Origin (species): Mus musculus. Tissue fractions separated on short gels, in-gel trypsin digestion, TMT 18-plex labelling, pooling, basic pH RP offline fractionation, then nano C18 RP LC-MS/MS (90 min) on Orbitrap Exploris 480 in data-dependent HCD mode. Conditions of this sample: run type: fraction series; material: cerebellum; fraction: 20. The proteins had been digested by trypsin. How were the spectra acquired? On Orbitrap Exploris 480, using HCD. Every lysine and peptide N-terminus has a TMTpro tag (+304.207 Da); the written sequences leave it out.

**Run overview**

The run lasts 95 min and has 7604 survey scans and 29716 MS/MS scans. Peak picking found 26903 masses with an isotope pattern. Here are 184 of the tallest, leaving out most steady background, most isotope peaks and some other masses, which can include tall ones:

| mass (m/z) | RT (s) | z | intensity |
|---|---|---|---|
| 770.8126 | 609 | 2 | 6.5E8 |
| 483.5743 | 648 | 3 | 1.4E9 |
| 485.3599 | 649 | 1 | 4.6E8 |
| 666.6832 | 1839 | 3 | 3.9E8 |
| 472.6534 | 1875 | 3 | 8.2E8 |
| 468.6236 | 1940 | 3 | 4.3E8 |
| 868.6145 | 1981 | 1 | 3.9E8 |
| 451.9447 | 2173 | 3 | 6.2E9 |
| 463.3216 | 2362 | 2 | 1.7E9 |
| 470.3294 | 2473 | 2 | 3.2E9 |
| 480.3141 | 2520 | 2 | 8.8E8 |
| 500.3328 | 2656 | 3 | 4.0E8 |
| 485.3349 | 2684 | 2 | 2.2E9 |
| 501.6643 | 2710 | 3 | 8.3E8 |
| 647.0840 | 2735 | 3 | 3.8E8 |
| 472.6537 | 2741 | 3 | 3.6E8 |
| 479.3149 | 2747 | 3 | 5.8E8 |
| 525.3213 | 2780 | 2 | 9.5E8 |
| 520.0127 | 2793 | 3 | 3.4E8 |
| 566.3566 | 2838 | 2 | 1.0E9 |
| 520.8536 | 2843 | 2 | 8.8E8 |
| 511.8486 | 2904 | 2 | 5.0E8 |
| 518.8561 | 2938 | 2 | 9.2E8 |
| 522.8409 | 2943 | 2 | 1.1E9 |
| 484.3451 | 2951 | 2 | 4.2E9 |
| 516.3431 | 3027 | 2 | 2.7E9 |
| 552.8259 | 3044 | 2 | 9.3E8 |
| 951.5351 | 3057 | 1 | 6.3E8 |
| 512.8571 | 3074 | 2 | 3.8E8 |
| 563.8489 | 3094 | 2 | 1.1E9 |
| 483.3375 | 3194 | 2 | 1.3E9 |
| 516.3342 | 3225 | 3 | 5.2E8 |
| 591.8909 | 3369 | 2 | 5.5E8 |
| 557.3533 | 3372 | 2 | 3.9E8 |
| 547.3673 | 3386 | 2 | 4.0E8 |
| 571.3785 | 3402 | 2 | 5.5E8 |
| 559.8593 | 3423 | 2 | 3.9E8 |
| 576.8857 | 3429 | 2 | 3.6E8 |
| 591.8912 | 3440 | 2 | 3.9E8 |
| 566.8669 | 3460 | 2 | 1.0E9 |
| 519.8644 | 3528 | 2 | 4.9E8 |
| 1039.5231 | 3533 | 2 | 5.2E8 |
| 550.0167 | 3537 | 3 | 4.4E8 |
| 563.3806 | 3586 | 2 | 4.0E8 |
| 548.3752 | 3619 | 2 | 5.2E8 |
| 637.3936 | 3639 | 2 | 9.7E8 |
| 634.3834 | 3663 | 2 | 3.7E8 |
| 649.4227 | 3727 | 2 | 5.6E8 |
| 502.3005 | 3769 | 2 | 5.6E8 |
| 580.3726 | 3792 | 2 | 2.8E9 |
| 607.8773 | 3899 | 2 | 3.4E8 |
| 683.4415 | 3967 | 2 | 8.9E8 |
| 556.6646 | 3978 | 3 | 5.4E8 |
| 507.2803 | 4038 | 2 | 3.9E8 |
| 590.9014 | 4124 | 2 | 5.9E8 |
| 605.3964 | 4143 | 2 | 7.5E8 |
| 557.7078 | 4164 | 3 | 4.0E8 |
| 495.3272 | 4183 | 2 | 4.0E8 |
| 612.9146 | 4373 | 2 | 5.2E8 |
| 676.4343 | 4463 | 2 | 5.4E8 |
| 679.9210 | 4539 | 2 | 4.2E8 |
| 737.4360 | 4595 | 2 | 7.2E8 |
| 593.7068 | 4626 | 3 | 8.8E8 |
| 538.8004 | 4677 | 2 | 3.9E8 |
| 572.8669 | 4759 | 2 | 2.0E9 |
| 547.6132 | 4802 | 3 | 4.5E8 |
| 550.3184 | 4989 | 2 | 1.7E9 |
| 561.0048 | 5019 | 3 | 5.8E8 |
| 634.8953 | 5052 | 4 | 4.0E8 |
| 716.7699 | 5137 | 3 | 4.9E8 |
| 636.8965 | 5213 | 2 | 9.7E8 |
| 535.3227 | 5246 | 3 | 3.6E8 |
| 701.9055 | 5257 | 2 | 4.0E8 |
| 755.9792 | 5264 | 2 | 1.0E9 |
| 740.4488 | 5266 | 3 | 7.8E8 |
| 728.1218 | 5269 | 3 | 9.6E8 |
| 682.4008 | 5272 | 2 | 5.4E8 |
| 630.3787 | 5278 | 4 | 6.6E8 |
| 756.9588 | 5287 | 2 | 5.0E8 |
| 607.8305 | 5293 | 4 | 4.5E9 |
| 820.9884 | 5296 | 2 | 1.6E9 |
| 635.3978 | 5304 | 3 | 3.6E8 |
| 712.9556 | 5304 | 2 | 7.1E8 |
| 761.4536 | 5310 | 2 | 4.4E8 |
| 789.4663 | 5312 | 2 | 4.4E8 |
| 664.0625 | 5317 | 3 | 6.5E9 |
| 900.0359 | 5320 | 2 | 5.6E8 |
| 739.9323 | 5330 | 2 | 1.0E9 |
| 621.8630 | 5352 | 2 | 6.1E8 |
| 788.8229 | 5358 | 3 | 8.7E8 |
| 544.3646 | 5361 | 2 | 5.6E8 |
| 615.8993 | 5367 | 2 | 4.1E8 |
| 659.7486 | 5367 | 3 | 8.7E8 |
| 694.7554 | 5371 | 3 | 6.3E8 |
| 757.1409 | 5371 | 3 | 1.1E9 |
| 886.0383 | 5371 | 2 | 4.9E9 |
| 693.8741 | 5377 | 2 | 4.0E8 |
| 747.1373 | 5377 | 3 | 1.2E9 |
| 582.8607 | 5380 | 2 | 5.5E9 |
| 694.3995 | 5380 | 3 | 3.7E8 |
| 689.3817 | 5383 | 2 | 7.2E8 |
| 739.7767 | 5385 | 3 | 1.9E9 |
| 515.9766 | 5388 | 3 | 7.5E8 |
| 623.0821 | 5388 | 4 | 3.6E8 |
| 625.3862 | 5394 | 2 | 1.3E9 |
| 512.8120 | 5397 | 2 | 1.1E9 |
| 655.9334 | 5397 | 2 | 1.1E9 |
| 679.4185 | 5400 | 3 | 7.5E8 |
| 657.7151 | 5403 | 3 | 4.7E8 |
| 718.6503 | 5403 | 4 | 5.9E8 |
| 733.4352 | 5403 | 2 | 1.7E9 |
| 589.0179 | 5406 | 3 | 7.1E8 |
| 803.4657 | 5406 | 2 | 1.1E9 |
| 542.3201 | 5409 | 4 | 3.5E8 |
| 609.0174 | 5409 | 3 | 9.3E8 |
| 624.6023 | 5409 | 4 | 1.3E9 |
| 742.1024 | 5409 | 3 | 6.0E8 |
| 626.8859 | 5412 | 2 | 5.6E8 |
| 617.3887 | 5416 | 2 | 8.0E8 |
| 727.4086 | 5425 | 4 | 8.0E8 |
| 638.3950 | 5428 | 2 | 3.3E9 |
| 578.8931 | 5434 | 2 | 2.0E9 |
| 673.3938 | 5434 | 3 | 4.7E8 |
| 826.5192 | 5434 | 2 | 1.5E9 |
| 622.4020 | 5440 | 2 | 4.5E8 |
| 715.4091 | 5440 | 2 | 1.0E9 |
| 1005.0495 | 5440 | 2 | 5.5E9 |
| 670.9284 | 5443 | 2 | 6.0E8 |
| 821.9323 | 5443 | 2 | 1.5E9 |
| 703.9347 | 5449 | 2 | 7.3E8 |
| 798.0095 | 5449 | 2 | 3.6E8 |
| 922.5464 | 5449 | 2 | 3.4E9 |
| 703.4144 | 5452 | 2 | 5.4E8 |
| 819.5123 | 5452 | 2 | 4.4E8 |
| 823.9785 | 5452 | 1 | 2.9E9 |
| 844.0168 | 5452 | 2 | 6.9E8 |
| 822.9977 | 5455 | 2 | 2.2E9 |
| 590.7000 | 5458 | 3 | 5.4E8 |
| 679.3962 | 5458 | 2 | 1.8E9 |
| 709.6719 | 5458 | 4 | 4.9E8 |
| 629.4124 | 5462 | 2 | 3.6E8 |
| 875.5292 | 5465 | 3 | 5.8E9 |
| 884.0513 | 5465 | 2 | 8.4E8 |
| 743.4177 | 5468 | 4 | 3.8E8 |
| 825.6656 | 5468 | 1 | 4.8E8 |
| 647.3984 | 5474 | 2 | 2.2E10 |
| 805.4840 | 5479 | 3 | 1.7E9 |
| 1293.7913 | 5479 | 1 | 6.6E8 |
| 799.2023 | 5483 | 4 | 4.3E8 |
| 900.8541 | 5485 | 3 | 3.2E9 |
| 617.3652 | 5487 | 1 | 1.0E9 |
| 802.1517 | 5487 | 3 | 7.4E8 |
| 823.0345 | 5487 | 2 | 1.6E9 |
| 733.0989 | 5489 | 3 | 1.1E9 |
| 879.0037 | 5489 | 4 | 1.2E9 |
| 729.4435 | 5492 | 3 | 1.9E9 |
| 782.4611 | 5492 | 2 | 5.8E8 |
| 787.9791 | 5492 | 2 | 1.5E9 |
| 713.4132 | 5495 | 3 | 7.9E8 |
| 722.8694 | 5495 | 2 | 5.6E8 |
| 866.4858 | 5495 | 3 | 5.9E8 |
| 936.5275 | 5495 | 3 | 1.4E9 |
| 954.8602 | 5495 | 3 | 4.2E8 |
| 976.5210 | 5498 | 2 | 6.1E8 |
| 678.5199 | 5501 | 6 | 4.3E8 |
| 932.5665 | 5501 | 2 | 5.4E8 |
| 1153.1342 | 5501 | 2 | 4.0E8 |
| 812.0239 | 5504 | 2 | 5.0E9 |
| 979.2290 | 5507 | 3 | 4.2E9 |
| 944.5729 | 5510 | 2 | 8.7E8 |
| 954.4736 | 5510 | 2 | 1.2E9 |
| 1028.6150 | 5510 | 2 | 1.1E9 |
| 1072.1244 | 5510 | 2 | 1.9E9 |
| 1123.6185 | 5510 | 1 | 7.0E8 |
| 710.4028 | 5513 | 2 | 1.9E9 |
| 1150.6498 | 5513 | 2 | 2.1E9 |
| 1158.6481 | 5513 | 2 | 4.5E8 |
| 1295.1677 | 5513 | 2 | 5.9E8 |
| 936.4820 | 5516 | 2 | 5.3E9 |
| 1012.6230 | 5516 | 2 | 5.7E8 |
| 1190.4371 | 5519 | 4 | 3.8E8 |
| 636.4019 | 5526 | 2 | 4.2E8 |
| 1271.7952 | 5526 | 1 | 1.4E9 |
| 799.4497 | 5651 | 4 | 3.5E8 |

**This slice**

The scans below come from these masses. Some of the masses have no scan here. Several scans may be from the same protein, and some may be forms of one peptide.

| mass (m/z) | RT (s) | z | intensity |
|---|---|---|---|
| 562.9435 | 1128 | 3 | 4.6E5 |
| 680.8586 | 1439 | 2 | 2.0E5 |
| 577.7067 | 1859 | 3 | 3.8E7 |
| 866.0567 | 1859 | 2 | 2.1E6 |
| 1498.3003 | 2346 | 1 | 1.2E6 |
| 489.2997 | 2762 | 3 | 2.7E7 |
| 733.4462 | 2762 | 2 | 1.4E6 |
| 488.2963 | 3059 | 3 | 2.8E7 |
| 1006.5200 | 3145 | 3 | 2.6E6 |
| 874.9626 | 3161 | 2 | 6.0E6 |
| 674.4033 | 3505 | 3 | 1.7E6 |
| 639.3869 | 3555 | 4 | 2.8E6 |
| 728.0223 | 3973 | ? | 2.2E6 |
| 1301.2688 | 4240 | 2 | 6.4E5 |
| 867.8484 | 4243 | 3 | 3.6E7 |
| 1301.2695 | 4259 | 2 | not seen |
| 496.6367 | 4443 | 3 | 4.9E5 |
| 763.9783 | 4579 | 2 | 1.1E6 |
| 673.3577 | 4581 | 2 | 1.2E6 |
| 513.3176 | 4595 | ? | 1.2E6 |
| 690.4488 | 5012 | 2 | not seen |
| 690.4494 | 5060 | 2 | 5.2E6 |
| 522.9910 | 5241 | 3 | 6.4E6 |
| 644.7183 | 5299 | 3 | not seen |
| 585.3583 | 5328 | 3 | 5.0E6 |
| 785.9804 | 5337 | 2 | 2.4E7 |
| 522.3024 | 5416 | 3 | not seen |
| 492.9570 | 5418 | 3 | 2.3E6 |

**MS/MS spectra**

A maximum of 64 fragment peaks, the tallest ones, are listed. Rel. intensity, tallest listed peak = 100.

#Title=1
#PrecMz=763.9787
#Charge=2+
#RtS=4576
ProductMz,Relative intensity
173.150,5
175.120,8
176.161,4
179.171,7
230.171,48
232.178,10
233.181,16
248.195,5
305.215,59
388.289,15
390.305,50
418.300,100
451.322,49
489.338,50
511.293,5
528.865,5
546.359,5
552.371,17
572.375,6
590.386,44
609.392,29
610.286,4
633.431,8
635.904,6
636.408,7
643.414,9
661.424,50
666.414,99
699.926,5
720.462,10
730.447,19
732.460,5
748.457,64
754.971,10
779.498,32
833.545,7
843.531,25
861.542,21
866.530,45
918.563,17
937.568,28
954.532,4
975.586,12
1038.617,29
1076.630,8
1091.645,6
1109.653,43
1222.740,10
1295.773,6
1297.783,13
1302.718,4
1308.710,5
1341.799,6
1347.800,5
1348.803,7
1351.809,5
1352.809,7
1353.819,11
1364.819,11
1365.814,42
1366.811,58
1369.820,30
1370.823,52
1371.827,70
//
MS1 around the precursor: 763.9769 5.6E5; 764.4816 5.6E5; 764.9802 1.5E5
Candidate: IATASIGGTK 0.99
Source protein: Vacuolar protein sorting 13D (Vps13d, B1ART2)
Peak identities:
- 418.300: b1
- 666.414: y4
- 748.457: b5
- 305.215: whole tag
- 390.305: a1
- 489.338: b2
- 661.424: b4
- 451.322: y1
- 866.530: y6
- 590.386: b3
- 1109.653: y9
- 779.498: y5
- 609.392: y3
- 1038.617: y8
- 937.568: y7
- 843.531: b6-H2O
- 861.542: b6
- 730.447: b5-H2O
- 552.371: y2
- 918.563: b7
- 975.586: b8
- 720.462: a5
- 754.971: parent-H2O++
- 643.414: b4-H2O
- 633.431: a4
- 1076.630: b9
- 833.545: a6
- 572.375: b3-H2O
- 1091.645: y9-H2O

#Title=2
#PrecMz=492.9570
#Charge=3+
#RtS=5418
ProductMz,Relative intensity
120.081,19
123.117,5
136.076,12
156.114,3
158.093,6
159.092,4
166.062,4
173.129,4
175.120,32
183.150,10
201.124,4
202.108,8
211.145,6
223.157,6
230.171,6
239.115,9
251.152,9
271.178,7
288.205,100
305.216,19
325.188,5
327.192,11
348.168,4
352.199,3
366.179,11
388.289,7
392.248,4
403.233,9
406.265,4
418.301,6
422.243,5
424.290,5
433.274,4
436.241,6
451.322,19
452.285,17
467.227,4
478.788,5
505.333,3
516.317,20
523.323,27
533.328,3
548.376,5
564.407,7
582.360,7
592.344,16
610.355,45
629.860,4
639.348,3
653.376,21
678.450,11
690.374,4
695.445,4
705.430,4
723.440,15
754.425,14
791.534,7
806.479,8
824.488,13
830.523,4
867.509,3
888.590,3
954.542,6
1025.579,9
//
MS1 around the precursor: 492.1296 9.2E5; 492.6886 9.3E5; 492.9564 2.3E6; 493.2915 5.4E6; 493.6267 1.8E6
Candidate: FASLTHLDIR 0.99
Source protein: SLIT and NTRK-like protein 4 (Slitrk4, Q810B8)
Peak identities:
- 288.205: y2
- 610.355: b3
- 175.120: y1
- 523.323: b2
- 653.376: y5
- 516.317: y4
- 120.081: immonium F
- 305.216: whole tag
- 452.285: b1
- 592.344: b3-H2O
- 723.440: b4
- 754.425: y6
- 824.488: b5
- 366.179: internal HLD
- 327.192: y5++
- 251.152: internal HL
- 239.115: internal TH
- 403.233: y3
- 1025.579: y9
- 806.479: b5-H2O
- 271.178: y2-NH3
- 582.360: a3
- 223.157: internal HL-CO
- 158.093: y1-NH3
- 954.542: y8
- 424.290: a1
- 467.227: internal THLD
- 695.445: a4
- 705.430: b4-H2O
- 201.124: internal SL
- 173.129: internal SL-CO
- 352.199: internal LTH
- 867.509: y7

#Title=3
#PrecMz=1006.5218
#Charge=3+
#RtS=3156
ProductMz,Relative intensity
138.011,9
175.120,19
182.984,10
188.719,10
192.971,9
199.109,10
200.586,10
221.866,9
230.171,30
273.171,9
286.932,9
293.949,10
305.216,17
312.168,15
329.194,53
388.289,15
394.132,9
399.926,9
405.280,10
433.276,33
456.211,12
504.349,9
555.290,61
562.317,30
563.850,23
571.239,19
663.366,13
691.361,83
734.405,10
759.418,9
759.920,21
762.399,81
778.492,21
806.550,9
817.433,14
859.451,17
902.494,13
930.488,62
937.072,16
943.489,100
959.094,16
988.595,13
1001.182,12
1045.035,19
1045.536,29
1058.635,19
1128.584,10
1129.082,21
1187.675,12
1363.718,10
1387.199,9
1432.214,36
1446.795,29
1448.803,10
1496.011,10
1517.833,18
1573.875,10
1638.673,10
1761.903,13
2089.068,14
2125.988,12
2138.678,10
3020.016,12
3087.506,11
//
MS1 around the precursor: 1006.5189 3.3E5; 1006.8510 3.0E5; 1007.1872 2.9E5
Candidate: QEEAPAPTQEDAGTTEAKPEPGR 0.99
Source protein: Serine/threonine-protein kinase WNK2 (Wnk2, Q3UH66)
Peak identities:
- 691.361: b3
- 762.399: b4
- 930.488: b6
- 555.290: y5
- 329.194: y3
- 433.276: b1
- 562.317: b2
- 1446.795: y11
- 175.120: y1
- 571.239: internal PTQED
- 1058.635: y7
- 1517.833: y12
- 859.451: b5
- 305.216: whole tag
- 312.168: y3-NH3
- 902.494: a6
- 663.366: a3
- 1761.903: y14
- 456.211: internal PTQE
- 1187.675: y8
- 734.405: a4
- 405.280: a1
- 199.109: internal PT
- 1128.584: b8
- 504.349: internal AK
- 759.418: y12++

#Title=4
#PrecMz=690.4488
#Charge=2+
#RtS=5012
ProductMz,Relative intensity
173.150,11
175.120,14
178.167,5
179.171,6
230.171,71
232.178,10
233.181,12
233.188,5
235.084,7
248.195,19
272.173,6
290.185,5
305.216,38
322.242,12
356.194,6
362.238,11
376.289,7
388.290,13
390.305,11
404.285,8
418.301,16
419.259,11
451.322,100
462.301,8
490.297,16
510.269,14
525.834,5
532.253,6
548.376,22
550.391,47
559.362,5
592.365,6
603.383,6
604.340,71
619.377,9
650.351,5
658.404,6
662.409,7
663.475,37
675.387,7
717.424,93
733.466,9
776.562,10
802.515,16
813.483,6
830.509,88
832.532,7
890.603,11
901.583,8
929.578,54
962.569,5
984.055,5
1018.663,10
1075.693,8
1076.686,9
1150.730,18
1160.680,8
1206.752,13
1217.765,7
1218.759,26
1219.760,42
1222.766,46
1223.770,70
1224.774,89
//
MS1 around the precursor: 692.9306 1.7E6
Candidate: GGANLLVK 0.99
Source protein: Sodium channel protein type 1 subunit alpha (Scn1a, A2APX8)
Peak identities:
- 451.322: y1
- 717.424: b5
- 830.509: b6
- 604.340: b4
- 929.578: b7
- 550.391: y2
- 305.216: whole tag
- 663.475: y3
- 490.297: b3
- 802.515: a6
- 419.259: b2
- 362.238: b1
- 890.603: y5
- 776.562: y4
- 1018.663: y7
- 901.583: a7
- 462.301: a3
- 356.194: internal GANL
- 813.483: b6-NH3

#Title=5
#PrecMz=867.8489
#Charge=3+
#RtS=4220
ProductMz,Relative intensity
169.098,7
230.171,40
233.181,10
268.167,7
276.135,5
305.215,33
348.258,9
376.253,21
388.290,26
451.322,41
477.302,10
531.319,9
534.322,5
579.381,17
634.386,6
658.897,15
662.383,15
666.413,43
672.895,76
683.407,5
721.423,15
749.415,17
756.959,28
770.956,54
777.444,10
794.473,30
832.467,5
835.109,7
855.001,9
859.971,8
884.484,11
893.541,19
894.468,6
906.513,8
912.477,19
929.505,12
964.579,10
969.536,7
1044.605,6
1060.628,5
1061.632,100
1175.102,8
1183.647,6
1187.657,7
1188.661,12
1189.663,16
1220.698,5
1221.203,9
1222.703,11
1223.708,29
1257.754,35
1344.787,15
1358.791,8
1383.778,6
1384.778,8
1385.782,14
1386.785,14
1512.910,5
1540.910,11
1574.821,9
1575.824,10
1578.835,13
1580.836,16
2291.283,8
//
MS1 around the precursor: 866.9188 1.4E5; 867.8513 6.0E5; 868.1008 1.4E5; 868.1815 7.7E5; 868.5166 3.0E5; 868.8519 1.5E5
Candidate: ATGQSYKPVPAVQSQK 0.99
Source protein: Calcium-dependent secretion activator 2 (Cadps2, Q8BYR5)
Peak identities:
- 1061.632: y7
- 672.895: b7++
- 770.956: b9++
- 666.413: y3
- 451.322: y1
- 1257.754: y9
- 305.215: whole tag
- 794.473: y4
- 376.253: b1
- 893.541: y5
- 912.477: b6
- 749.415: b5
- 579.381: y2
- 1344.787: b7
- 721.423: b8++
- 662.383: b4
- 1540.910: b9
- 884.484: a6
- 477.302: b2
- 964.579: y6
- 777.444: y4-NH3
- 531.319: y7++
- 348.258: a1
- 855.001: b11++
- 169.098: internal PA
- 268.167: internal VPA
- 894.468: b6-H2O
- 1044.605: y7-NH3
- 634.386: a4
- 534.322: b3
- 1512.910: a9
- 683.407: internal SYK

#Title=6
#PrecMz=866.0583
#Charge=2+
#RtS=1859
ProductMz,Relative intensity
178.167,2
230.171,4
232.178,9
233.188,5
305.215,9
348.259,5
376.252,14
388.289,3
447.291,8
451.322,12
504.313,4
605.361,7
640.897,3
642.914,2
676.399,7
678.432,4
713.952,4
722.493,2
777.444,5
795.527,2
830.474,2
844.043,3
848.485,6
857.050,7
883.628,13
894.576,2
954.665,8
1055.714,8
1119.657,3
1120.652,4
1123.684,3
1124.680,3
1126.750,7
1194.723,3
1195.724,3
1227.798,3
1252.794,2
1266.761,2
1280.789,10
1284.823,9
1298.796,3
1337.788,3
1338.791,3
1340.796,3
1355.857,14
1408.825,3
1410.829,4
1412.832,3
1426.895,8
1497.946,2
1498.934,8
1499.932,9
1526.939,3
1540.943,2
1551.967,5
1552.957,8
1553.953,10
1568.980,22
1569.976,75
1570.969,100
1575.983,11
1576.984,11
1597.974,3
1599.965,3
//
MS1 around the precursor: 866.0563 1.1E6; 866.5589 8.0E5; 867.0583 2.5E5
Candidate: AAGTATAKK 0.99
Source protein: Histone H1.4 (H1-4, P43274)
Peak identities:
- 1355.857: y8
- 376.252: b1
- 883.628: y2
- 451.322: y1
- 1280.789: b8
- 1284.823: y7
- 305.215: whole tag
- 954.665: y3
- 1055.714: y4
- 447.291: b2
- 676.399: b5
- 857.050: parent-H2O++
- 1126.750: y5
- 605.361: b4
- 848.485: b7
- 777.444: b6
- 348.259: a1
- 504.313: b3
- 678.432: y8++
- 640.897: b8++
- 1227.798: y6
- 642.914: y7++
- 830.474: b7-H2O
- 1252.794: a8

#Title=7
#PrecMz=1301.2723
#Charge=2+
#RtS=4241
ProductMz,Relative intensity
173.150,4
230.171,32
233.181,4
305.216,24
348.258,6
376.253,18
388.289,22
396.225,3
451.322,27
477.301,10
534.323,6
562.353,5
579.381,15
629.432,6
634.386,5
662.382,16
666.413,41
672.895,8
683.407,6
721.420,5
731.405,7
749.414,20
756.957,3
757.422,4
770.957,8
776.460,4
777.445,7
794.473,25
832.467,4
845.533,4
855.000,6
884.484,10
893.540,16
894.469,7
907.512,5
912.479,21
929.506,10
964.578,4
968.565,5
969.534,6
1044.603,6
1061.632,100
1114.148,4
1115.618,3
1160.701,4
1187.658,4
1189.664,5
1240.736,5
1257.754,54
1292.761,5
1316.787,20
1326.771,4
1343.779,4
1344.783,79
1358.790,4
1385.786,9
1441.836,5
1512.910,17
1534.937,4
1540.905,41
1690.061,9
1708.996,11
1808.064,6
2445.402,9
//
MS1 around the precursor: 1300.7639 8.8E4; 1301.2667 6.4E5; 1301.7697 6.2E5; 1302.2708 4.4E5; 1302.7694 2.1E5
The same neutral mass as scan 5, in a different charge state and at about the same time. Recurring here: that scan's y1, y2, y3, y4, y5, y6, y7 and y9.
Candidate: ATGQSYKPVPAVQSQK 0.99
Source protein: Calcium-dependent secretion activator 2 (Cadps2, Q8BYR5)
Peak identities:
- 1061.632: y7
- 1344.783: b7
- 1257.754: y9
- 1540.905: b9
- 666.413: y3
- 451.322: y1
- 794.473: y4
- 305.216: whole tag
- 912.479: b6
- 1316.787: a7
- 749.414: b5
- 376.253: b1
- 1512.910: a9
- 893.540: y5
- 662.382: b4
- 579.381: y2
- 1708.996: b11
- 477.301: b2
- 884.484: a6
- 1690.061: y10
- 770.957: b9++
- 777.445: y4-NH3
- 894.469: b6-H2O
- 731.405: b5-H2O
- 1044.603: y7-NH3
- 1808.064: b12
- 629.432: internal KPV
- 855.000: b11++
- 683.407: internal SYK
- 534.323: b3
- 348.258: a1
- 1240.736: y9-NH3
- 968.565: b13++
- 1441.836: b8
- 562.353: y2-NH3
- 721.420: b8++
- 1292.761: parent-NH3++
- 634.386: a4
- 1160.701: y8
- 964.578: y6
- 776.460: y4-H2O
- 1326.771: b7-H2O
- 845.533: y10++
- 396.225: internal PAVQ

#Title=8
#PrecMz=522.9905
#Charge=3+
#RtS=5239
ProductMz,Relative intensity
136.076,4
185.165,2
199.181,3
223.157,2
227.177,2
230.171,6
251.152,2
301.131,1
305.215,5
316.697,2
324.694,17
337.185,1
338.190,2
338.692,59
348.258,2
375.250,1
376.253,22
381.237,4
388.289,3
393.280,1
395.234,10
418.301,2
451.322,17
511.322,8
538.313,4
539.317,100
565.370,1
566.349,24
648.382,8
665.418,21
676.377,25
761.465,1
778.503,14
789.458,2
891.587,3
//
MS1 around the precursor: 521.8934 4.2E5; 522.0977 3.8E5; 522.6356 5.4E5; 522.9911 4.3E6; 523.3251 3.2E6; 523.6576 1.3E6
Candidate: AYHLLVDK 0.99
Source protein: Methionine synthase (Mtr, A6H5Y3)
Peak identities:
- 539.317: b2
- 338.692: b3++
- 676.377: b3
- 566.349: y2
- 376.253: b1
- 665.418: y3
- 451.322: y1
- 778.503: y4
- 395.234: b4++
- 511.322: a2
- 648.382: a3
- 305.215: whole tag
- 381.237: y4-NH3++
- 136.076: immonium Y
- 199.181: internal LL-CO
- 891.587: y5
- 348.258: a1
- 227.177: internal LL
- 789.458: b4
- 223.157: internal HL-CO
- 251.152: internal HL
- 301.131: internal YH
- 761.465: a4

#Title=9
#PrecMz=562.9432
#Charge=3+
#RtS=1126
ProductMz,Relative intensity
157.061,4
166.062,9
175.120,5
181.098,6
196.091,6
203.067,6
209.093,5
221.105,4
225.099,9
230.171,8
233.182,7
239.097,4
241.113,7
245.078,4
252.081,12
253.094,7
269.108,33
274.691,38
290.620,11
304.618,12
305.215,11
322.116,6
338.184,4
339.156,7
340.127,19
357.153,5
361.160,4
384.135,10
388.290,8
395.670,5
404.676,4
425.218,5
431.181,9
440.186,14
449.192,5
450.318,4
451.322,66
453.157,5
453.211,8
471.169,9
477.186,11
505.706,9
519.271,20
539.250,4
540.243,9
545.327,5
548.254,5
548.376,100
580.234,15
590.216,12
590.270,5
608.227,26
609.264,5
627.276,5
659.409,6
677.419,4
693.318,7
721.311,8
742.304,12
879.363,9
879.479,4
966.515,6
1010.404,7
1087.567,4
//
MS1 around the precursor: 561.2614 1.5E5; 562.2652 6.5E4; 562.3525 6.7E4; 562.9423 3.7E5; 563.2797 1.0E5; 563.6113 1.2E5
Candidate: unknown

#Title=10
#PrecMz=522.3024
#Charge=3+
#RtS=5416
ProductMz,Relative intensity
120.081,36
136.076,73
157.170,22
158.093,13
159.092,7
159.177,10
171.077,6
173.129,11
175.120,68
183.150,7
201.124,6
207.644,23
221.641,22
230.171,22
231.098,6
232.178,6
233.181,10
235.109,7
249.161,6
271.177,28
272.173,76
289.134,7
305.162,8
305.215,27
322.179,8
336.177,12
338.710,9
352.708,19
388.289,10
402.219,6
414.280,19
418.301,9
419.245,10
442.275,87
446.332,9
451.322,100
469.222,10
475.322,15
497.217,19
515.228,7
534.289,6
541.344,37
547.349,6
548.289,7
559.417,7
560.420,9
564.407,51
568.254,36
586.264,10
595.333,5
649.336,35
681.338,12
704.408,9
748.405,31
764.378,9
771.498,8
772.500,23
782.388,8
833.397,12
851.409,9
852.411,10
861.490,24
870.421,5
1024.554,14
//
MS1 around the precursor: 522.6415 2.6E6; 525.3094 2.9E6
Candidate: HVYLVTELMR 0.99
Source protein: Ribosomal protein S6 kinase alpha-1 (Rps6ka1, P18653)
Peak identities:
- 442.275: b1
- 136.076: immonium Y
- 175.120: y1
- 541.344: b2
- 649.336: y5
- 748.405: y6
- 271.177: b2++
- 305.215: whole tag
- 861.490: y7
- 221.641: b1++
- 414.280: a1
- 352.708: b3++
- 1024.554: y8
- 158.093: y1-NH3
- 173.129: internal VT-CO
- 419.245: y3
- 704.408: b3
- 289.134: y2-NH3
- 548.289: y4
- 201.124: internal VT
- 231.098: internal TE
- 402.219: y3-NH3

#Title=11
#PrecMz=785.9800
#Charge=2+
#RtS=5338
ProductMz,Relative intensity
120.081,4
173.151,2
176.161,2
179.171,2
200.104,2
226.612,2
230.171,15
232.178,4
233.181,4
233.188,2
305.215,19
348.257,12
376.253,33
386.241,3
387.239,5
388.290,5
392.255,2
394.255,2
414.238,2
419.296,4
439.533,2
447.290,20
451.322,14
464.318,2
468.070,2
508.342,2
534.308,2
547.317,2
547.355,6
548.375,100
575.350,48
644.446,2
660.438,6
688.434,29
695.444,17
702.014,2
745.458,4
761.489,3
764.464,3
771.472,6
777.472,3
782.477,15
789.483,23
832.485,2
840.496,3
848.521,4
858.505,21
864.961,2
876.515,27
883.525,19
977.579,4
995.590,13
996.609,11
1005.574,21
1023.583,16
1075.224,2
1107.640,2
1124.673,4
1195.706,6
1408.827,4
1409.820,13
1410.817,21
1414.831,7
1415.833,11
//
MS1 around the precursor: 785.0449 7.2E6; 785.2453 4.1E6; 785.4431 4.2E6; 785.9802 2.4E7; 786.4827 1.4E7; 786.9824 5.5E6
Candidate: AAQLTSFPK 0.99
Source protein: Pogo transposable element with ZNF domain (Pogz, Q8BZH4)
Peak identities:
- 548.375: y2
- 575.350: b3
- 376.253: b1
- 688.434: b4
- 876.515: b6
- 789.483: b5
- 1005.574: b7-H2O
- 858.505: b6-H2O
- 447.290: b2
- 883.525: y5
- 305.215: whole tag
- 695.444: y3
- 1023.583: b7
- 782.477: y4
- 451.322: y1
- 995.590: a7
- 348.257: a1
- 996.609: y6
- 660.438: a4
- 1195.706: y8
- 771.472: b5-H2O
- 547.355: a3
- 848.521: a6
- 1124.673: y7
- 419.296: a2
- 120.081: immonium F
- 777.472: parent-NH3++
- 761.489: a5
- 764.464: y4-H2O
- 200.104: internal AQ
- 1107.640: y7-NH3
- 414.238: internal AQLT

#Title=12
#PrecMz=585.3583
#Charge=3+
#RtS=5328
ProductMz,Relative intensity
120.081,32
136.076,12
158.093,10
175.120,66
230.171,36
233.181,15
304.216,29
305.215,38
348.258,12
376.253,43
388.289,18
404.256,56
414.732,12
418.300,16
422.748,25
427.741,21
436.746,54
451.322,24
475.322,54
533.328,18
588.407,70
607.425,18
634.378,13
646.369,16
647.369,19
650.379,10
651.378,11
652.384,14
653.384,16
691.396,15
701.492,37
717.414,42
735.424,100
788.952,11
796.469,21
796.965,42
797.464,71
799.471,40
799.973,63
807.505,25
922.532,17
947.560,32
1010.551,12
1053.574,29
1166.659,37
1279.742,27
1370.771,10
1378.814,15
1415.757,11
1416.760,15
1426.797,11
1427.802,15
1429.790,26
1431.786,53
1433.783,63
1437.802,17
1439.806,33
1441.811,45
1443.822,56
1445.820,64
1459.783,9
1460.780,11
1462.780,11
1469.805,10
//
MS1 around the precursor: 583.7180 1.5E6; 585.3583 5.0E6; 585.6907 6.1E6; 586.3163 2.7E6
Candidate: AVLLMDAEKR 0.99
Source protein: E3 ubiquitin-protein ligase NEDD4-like (Nedd4l, Q8CFI0)
Peak identities:
- 588.407: b3
- 175.120: y1
- 404.256: y4++
- 475.322: b2
- 376.253: b1
- 305.215: whole tag
- 1166.659: y7
- 701.492: b4
- 947.560: b6
- 304.216: y2++
- 1053.574: y6
- 1279.742: y8
- 807.505: y4
- 607.425: y2
- 922.532: y5
- 1378.814: y9
- 348.258: a1
- 158.093: y1-NH3

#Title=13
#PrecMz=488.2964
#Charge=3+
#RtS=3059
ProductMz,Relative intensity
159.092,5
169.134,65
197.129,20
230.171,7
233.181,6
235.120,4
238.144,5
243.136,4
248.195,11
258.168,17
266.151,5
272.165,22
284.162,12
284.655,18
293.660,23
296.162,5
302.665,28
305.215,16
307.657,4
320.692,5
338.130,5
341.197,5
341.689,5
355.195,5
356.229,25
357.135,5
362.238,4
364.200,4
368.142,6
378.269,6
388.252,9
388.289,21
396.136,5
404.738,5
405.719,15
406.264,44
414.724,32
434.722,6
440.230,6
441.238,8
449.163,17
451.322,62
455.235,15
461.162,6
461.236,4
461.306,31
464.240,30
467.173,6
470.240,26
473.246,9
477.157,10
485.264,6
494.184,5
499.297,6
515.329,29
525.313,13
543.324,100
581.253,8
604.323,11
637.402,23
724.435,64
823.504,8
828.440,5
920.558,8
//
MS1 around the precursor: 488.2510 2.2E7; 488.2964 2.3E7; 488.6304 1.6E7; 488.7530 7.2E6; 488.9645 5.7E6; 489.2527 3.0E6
Candidate: THPVSWK 0.99
Source protein: Pleiotropic regulator 1 (Plrg1, Q922V4) (or a close relative)
Peak identities:
- 543.324: b2
- 724.435: y3
- 451.322: y1
- 406.264: b1
- 515.329: a2
- 470.240: internal PVSW
- 637.402: y2
- 272.165: b2++
- 305.215: whole tag
- 525.313: b2-H2O
- 284.162: internal PVS
- 920.558: y5
- 823.504: y4
- 378.269: a1
- 159.092: immonium W
- 266.151: internal PVS-H2O
- 320.692: b3++
- 404.738: b5-H2O++

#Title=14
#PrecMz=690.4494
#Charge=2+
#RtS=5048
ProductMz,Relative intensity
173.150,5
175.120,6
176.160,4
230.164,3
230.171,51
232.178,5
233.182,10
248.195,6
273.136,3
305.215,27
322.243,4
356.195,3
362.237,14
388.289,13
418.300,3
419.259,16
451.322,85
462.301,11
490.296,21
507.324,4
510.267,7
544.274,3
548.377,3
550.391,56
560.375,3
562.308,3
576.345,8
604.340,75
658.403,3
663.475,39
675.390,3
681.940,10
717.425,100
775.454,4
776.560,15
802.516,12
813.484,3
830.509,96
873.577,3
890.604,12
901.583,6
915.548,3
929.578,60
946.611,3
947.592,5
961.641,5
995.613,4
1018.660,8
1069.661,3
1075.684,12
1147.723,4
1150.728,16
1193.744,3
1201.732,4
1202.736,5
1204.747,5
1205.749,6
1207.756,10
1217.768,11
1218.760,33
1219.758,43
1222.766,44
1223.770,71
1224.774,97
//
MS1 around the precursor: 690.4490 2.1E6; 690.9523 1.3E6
The same precursor as scan 4. The peaks in common include that scan's b6, b7, y1, y2, y3, y4, y5 and y7.
Candidate: GGANLLVK 0.99
Source protein: Sodium channel protein type 1 subunit alpha (Scn1a, A2APX8)
Peak identities:
- 717.425: b5
- 830.509: b6
- 451.322: y1
- 604.340: b4
- 929.578: b7
- 550.391: y2
- 663.475: y3
- 305.215: whole tag
- 490.296: b3
- 419.259: b2
- 776.560: y4
- 362.237: b1
- 802.516: a6
- 890.604: y5
- 462.301: a3
- 681.940: parent-NH3++
- 576.345: a4
- 1018.660: y7
- 901.583: a7
- 961.641: y6
- 813.484: b6-NH3
- 873.577: y5-NH3
- 356.195: internal GANL

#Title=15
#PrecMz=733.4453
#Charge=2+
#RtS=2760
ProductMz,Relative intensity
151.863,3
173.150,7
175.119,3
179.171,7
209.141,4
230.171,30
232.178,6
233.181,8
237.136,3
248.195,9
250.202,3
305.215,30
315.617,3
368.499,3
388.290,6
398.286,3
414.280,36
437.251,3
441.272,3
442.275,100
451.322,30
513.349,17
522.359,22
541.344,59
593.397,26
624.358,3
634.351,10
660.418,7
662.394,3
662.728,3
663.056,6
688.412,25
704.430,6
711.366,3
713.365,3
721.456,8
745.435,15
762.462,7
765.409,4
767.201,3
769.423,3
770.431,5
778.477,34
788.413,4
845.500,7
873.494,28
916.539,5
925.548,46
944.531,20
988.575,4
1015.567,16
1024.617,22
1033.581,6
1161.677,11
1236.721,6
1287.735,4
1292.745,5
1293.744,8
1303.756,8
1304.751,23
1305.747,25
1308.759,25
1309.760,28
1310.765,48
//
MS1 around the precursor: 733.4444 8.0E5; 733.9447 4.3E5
Candidate: HVFGQAAK 0.99
Source protein: Coronin-6 (Coro6, Q920M5)
Peak identities:
- 442.275: b1
- 541.344: b2
- 925.548: y6
- 414.280: a1
- 778.477: y5
- 305.215: whole tag
- 451.322: y1
- 873.494: b5
- 593.397: y3
- 688.412: b3
- 522.359: y2
- 1024.617: y7
- 944.531: b6
- 513.349: a2
- 1015.567: b7
- 745.435: b4
- 721.456: y4
- 845.500: a5
- 660.418: a3
- 704.430: y4-NH3
- 916.539: a6
- 437.251: b5++

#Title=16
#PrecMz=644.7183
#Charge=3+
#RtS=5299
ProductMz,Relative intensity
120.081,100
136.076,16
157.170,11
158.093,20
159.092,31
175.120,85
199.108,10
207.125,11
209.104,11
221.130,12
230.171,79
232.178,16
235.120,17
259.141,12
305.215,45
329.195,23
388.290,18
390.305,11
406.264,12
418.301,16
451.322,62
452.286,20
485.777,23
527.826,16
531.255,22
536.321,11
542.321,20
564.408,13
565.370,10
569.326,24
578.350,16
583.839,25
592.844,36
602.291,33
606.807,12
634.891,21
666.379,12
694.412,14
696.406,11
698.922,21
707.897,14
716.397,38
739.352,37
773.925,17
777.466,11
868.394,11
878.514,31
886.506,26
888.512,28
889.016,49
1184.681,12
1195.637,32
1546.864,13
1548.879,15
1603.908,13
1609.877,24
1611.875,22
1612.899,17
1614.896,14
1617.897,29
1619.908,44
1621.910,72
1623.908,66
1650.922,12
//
Candidate: KTSETIQFLTR 0.90
Source protein: EEF1A lysine methyltransferase 1 (Eef1akmt1, Q9CY45)
Peak identities:
- 120.081: immonium F
- 175.120: y1
- 305.215: whole tag
- 1195.637: y10
- 878.514: y7
- 634.891: b6++
- 698.922: b7++
- 158.093: y1-NH3
- 527.826: b4++
- 578.350: b5++
- 259.141: y2-NH3
- 777.466: y6
- 536.321: y4

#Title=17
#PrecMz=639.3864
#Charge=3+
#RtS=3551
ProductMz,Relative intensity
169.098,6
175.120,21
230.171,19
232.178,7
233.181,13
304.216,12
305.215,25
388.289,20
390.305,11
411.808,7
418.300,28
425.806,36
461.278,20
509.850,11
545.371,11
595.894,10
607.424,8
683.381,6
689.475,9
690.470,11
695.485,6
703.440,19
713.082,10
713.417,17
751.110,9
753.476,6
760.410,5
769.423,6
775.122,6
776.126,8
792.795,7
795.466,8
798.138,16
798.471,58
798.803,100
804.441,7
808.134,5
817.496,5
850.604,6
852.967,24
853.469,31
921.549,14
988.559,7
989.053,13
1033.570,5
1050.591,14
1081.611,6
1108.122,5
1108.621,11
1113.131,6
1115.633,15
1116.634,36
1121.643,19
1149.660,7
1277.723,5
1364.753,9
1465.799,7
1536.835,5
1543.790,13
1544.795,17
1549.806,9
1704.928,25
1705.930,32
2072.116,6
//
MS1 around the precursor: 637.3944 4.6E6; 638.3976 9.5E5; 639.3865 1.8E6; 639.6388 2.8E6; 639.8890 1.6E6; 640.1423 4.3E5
Candidate: EKEDAQRK 0.50 or something unlisted 0.50
Source protein: Centrosomal protein of 112 kDa (Cep112, Q5PR68), if the peptide is right
Peak identities:
- 305.215: whole tag
- 461.278: y5++
- 921.549: y5
- 1050.591: y6
- 304.216: y2++
- 607.424: y2
- 1033.570: y6-NH3

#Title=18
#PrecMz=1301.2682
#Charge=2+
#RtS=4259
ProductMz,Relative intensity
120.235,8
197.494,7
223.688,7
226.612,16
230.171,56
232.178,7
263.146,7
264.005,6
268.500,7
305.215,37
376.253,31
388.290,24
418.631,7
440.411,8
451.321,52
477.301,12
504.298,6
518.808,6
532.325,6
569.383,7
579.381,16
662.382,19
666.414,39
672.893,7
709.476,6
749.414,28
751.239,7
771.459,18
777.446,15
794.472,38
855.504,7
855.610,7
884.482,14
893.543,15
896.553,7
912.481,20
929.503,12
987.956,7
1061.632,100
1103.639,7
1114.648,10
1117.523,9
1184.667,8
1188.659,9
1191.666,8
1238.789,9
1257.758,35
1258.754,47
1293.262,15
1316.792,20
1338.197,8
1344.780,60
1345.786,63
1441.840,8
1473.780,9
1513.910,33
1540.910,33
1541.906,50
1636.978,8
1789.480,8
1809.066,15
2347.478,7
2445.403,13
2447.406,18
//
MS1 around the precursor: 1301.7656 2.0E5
The same neutral mass as scan 5, at another charge. Shared peaks include scan 5's b9, y1, y2, y3, y4, y5, y7 and y9.
Candidate: ATGQSYKPVPAVQSQK 0.99
Source protein: Calcium-dependent secretion activator 2 (Cadps2, Q8BYR5)
Peak identities:
- 1061.632: y7
- 1345.786: b7 isotope
- 1344.780: b7
- 451.321: y1
- 1541.906: b9 isotope
- 1258.754: y9 isotope
- 666.414: y3
- 794.472: y4
- 305.215: whole tag
- 1257.758: y9
- 1540.910: b9
- 376.253: b1
- 749.414: b5
- 1316.792: a7
- 912.481: b6
- 662.382: b4
- 579.381: y2
- 777.446: y4-NH3
- 893.543: y5
- 884.482: a6
- 477.301: b2
- 1441.840: b8

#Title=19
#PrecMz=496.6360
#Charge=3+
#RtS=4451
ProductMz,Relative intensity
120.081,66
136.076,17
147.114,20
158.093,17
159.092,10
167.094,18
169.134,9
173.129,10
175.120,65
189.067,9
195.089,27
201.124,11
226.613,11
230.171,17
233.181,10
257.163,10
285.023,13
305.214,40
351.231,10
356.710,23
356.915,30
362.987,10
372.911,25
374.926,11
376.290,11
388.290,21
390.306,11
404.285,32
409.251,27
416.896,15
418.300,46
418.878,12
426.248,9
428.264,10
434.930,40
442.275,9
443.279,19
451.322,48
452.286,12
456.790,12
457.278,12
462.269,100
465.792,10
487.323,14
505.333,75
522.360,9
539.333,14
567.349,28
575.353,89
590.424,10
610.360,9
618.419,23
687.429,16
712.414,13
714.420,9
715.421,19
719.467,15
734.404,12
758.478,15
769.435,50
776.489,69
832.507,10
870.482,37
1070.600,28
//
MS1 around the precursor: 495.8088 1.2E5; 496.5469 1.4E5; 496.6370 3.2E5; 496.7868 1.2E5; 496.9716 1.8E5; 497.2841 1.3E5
Candidate: LSLTGHISTVR 0.99
Source protein: Pleiotropic regulator 1 (Plrg1, Q922V4)
Peak identities:
- 462.269: y4
- 575.353: y5
- 505.333: b2
- 776.489: b5
- 175.120: y1
- 769.435: y7
- 418.300: b1
- 305.214: whole tag
- 870.482: y8
- 1070.600: y10
- 195.089: internal GH
- 618.419: b3
- 356.710: y6++
- 167.094: internal GH-CO
- 158.093: y1-NH3
- 758.478: b5-H2O
- 719.467: b4
- 487.323: b2-H2O
- 712.414: y6
- 457.278: b6++
- 390.306: a1
- 201.124: internal SL
- 257.163: y2-NH3
- 590.424: a3
- 173.129: internal SL-CO

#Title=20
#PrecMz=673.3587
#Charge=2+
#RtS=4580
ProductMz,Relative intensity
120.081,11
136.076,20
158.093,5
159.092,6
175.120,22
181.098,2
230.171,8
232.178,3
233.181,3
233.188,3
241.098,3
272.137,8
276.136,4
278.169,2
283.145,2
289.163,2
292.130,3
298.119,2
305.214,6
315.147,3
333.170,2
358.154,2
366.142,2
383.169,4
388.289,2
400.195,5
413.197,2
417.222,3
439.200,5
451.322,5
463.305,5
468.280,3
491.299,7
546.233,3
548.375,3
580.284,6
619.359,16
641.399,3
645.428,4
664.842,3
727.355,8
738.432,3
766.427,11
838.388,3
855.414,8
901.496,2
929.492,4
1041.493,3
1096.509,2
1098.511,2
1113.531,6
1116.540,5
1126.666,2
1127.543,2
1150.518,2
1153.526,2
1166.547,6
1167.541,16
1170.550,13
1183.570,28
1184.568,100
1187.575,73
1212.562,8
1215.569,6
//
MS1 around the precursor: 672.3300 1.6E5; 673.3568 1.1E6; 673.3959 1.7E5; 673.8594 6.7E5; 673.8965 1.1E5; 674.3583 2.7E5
Candidate: WQFYQNR 0.99
Source protein: Keratin, type II cuticular Hb1 (Krt81, Q9ERE2) (or a close relative), a common contaminant
Peak identities:
- 175.120: y1
- 136.076: immonium Y
- 619.359: b2
- 766.427: b3
- 120.081: immonium F
- 727.355: y5
- 855.414: y6
- 272.137: y2-NH3
- 491.299: b1
- 305.214: whole tag
- 159.092: immonium W
- 580.284: y4
- 158.093: y1-NH3
- 463.305: a1
- 439.200: internal QFY
- 400.195: y3-NH3
- 929.492: b4
- 417.222: y3
- 738.432: a3
- 838.388: y6-NH3
- 664.842: parent-NH3++
- 901.496: a4
- 289.163: y2

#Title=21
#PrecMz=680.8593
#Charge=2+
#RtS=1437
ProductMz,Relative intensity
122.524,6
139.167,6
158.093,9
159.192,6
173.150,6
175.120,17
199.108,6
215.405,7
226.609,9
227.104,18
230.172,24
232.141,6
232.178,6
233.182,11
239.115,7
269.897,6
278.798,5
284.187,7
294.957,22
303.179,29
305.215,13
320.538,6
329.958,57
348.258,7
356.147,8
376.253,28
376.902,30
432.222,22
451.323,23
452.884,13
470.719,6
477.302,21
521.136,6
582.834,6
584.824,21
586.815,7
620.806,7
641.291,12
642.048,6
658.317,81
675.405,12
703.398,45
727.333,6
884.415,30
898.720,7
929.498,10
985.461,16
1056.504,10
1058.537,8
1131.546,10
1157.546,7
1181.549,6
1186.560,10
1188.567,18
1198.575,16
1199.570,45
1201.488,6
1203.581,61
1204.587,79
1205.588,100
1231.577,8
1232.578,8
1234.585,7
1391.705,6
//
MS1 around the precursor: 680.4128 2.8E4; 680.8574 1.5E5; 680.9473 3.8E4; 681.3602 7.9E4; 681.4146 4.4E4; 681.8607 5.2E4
Candidate: ATPEPEEAGR 0.99
Source protein: Zinc finger and BTB domain containing 47 (Zbtb47, E9PZ11)
Peak identities:
- 658.317: y6
- 703.398: b4
- 884.415: y8
- 303.179: y3
- 376.253: b1
- 432.222: y4
- 477.302: b2
- 175.120: y1
- 985.461: y9
- 305.215: whole tag
- 641.291: y6-NH3
- 675.405: a4
- 929.498: b6
- 158.093: y1-NH3
- 1058.537: b7
- 356.147: internal EPE
- 348.258: a1
- 232.141: y2

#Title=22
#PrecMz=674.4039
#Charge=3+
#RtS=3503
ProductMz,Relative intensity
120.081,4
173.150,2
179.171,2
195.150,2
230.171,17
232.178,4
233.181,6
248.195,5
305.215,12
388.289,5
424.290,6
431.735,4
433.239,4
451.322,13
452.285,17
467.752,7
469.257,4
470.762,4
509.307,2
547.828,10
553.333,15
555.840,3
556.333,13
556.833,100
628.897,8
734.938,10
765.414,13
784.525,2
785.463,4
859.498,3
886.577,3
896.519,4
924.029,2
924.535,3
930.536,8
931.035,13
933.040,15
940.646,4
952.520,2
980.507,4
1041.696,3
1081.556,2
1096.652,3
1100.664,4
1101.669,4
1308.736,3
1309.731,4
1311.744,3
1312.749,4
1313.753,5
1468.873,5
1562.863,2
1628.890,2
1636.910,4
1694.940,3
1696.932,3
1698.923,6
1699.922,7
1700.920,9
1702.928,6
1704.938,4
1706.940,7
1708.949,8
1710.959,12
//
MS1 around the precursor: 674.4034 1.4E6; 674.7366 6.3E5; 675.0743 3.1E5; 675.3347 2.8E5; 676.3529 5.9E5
Candidate: FTPDSQTGKK 0.99
Source protein: Pre-mRNA-splicing regulator WTAP (Wtap, Q9ER69)
Peak identities:
- 452.285: b1
- 553.333: b2
- 451.322: y1
- 765.414: b4
- 305.215: whole tag
- 734.938: y8++
- 628.897: y6++
- 424.290: a1
- 1468.873: y8
- 785.463: y9++
- 940.646: y3
- 120.081: immonium F
- 980.507: b6
- 1041.696: y4
- 1081.556: b7

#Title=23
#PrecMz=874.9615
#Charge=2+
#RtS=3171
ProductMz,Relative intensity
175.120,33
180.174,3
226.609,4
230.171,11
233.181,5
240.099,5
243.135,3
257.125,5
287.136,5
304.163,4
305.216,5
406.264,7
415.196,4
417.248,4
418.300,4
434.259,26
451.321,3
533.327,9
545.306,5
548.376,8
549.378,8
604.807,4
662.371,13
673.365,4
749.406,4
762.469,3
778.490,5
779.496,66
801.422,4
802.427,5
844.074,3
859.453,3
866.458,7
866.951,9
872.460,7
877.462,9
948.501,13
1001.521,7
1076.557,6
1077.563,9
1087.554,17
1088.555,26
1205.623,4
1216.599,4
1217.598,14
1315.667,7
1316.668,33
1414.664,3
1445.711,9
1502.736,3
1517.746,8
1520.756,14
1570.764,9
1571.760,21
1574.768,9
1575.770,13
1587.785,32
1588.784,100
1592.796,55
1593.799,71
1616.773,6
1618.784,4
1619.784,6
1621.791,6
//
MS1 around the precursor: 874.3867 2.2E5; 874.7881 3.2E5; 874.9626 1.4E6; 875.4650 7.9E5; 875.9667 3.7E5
Candidate: EVESQAQQQLER 0.99
Source protein: Voltage-dependent L-type calcium channel subunit beta-3 (Cacnb3, P54285)
Peak identities:
- 175.120: y1
- 434.259: b1
- 1087.554: y9
- 948.501: b6
- 662.371: b3
- 533.327: b2
- 877.462: b5
- 406.264: a1
- 872.460: y7
- 1315.667: y11
- 1076.557: b7
- 305.216: whole tag
- 287.136: y2-NH3
- 545.306: y4
- 673.365: y5
- 417.248: y3
- 1216.599: y10
- 801.422: y6
- 304.163: y2
- 415.196: internal SQAQ
- 749.406: b4
- 859.453: b5-H2O

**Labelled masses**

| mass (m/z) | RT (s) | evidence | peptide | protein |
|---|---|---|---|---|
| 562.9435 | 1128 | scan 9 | unlabelled | - |
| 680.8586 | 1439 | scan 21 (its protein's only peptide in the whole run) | ATPEPEEAGR | Zbtb47 (rests on one peptide) |
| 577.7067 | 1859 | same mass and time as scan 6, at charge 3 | AAGTATAKK | H1-4 |
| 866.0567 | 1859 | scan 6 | AAGTATAKK | H1-4 |
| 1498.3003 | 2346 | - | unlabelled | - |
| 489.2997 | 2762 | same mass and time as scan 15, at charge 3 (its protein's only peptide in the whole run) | HVFGQAAK | Coro6 (rests on one peptide) |
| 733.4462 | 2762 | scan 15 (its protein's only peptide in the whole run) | HVFGQAAK | Coro6 (rests on one peptide) |
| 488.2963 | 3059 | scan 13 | THPVSWK | Plrg1 (or a close relative) |
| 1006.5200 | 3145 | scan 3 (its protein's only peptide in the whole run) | QEEAPAPTQEDAGTTEAKPEPGR | Wnk2 (rests on one peptide) |
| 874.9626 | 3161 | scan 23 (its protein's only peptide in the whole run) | EVESQAQQQLER | Cacnb3 (rests on one peptide) |
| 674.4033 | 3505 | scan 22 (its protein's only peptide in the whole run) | FTPDSQTGKK | Wtap (rests on one peptide) |
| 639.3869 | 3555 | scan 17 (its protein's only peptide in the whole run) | EKEDAQRK (uncertain) | Cep112, if the peptide is right (rests on one peptide) |
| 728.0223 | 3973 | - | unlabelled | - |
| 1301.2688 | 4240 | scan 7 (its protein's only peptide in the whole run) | ATGQSYKPVPAVQSQK | Cadps2 (rests on one peptide) |
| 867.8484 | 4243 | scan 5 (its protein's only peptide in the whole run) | ATGQSYKPVPAVQSQK | Cadps2 (rests on one peptide) |
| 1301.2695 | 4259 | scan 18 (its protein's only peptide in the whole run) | ATGQSYKPVPAVQSQK | Cadps2 (rests on one peptide) |
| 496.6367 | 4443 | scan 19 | LSLTGHISTVR | Plrg1 |
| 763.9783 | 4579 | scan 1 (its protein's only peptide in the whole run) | IATASIGGTK | Vps13d (rests on one peptide) |
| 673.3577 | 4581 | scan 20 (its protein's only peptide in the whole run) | WQFYQNR | Krt81 (or a close relative), a contaminant (rests on one peptide) |
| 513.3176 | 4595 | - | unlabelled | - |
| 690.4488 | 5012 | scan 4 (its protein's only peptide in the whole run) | GGANLLVK | Scn1a (rests on one peptide) |
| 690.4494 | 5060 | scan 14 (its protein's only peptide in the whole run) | GGANLLVK | Scn1a (rests on one peptide) |
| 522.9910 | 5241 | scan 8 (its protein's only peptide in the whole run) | AYHLLVDK | Mtr (rests on one peptide) |
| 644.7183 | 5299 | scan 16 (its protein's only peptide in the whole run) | KTSETIQFLTR | Eef1akmt1 (rests on one peptide) |
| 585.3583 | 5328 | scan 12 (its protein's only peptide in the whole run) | AVLLMDAEKR | Nedd4l (rests on one peptide) |
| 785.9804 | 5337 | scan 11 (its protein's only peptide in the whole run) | AAQLTSFPK | Pogz (rests on one peptide) |
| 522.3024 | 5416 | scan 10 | HVYLVTELMR | Rps6ka1 |
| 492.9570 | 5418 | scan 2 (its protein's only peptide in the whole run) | FASLTHLDIR | Slitrk4 (rests on one peptide) |

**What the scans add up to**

- Scans 13 and 19: 2 peptides of Pleiotropic regulator 1 (Plrg1, Q922V4). These scans cover residues 239-249 and 498-504 of its 513 residues. 1 of the peptides could also come from a close relative.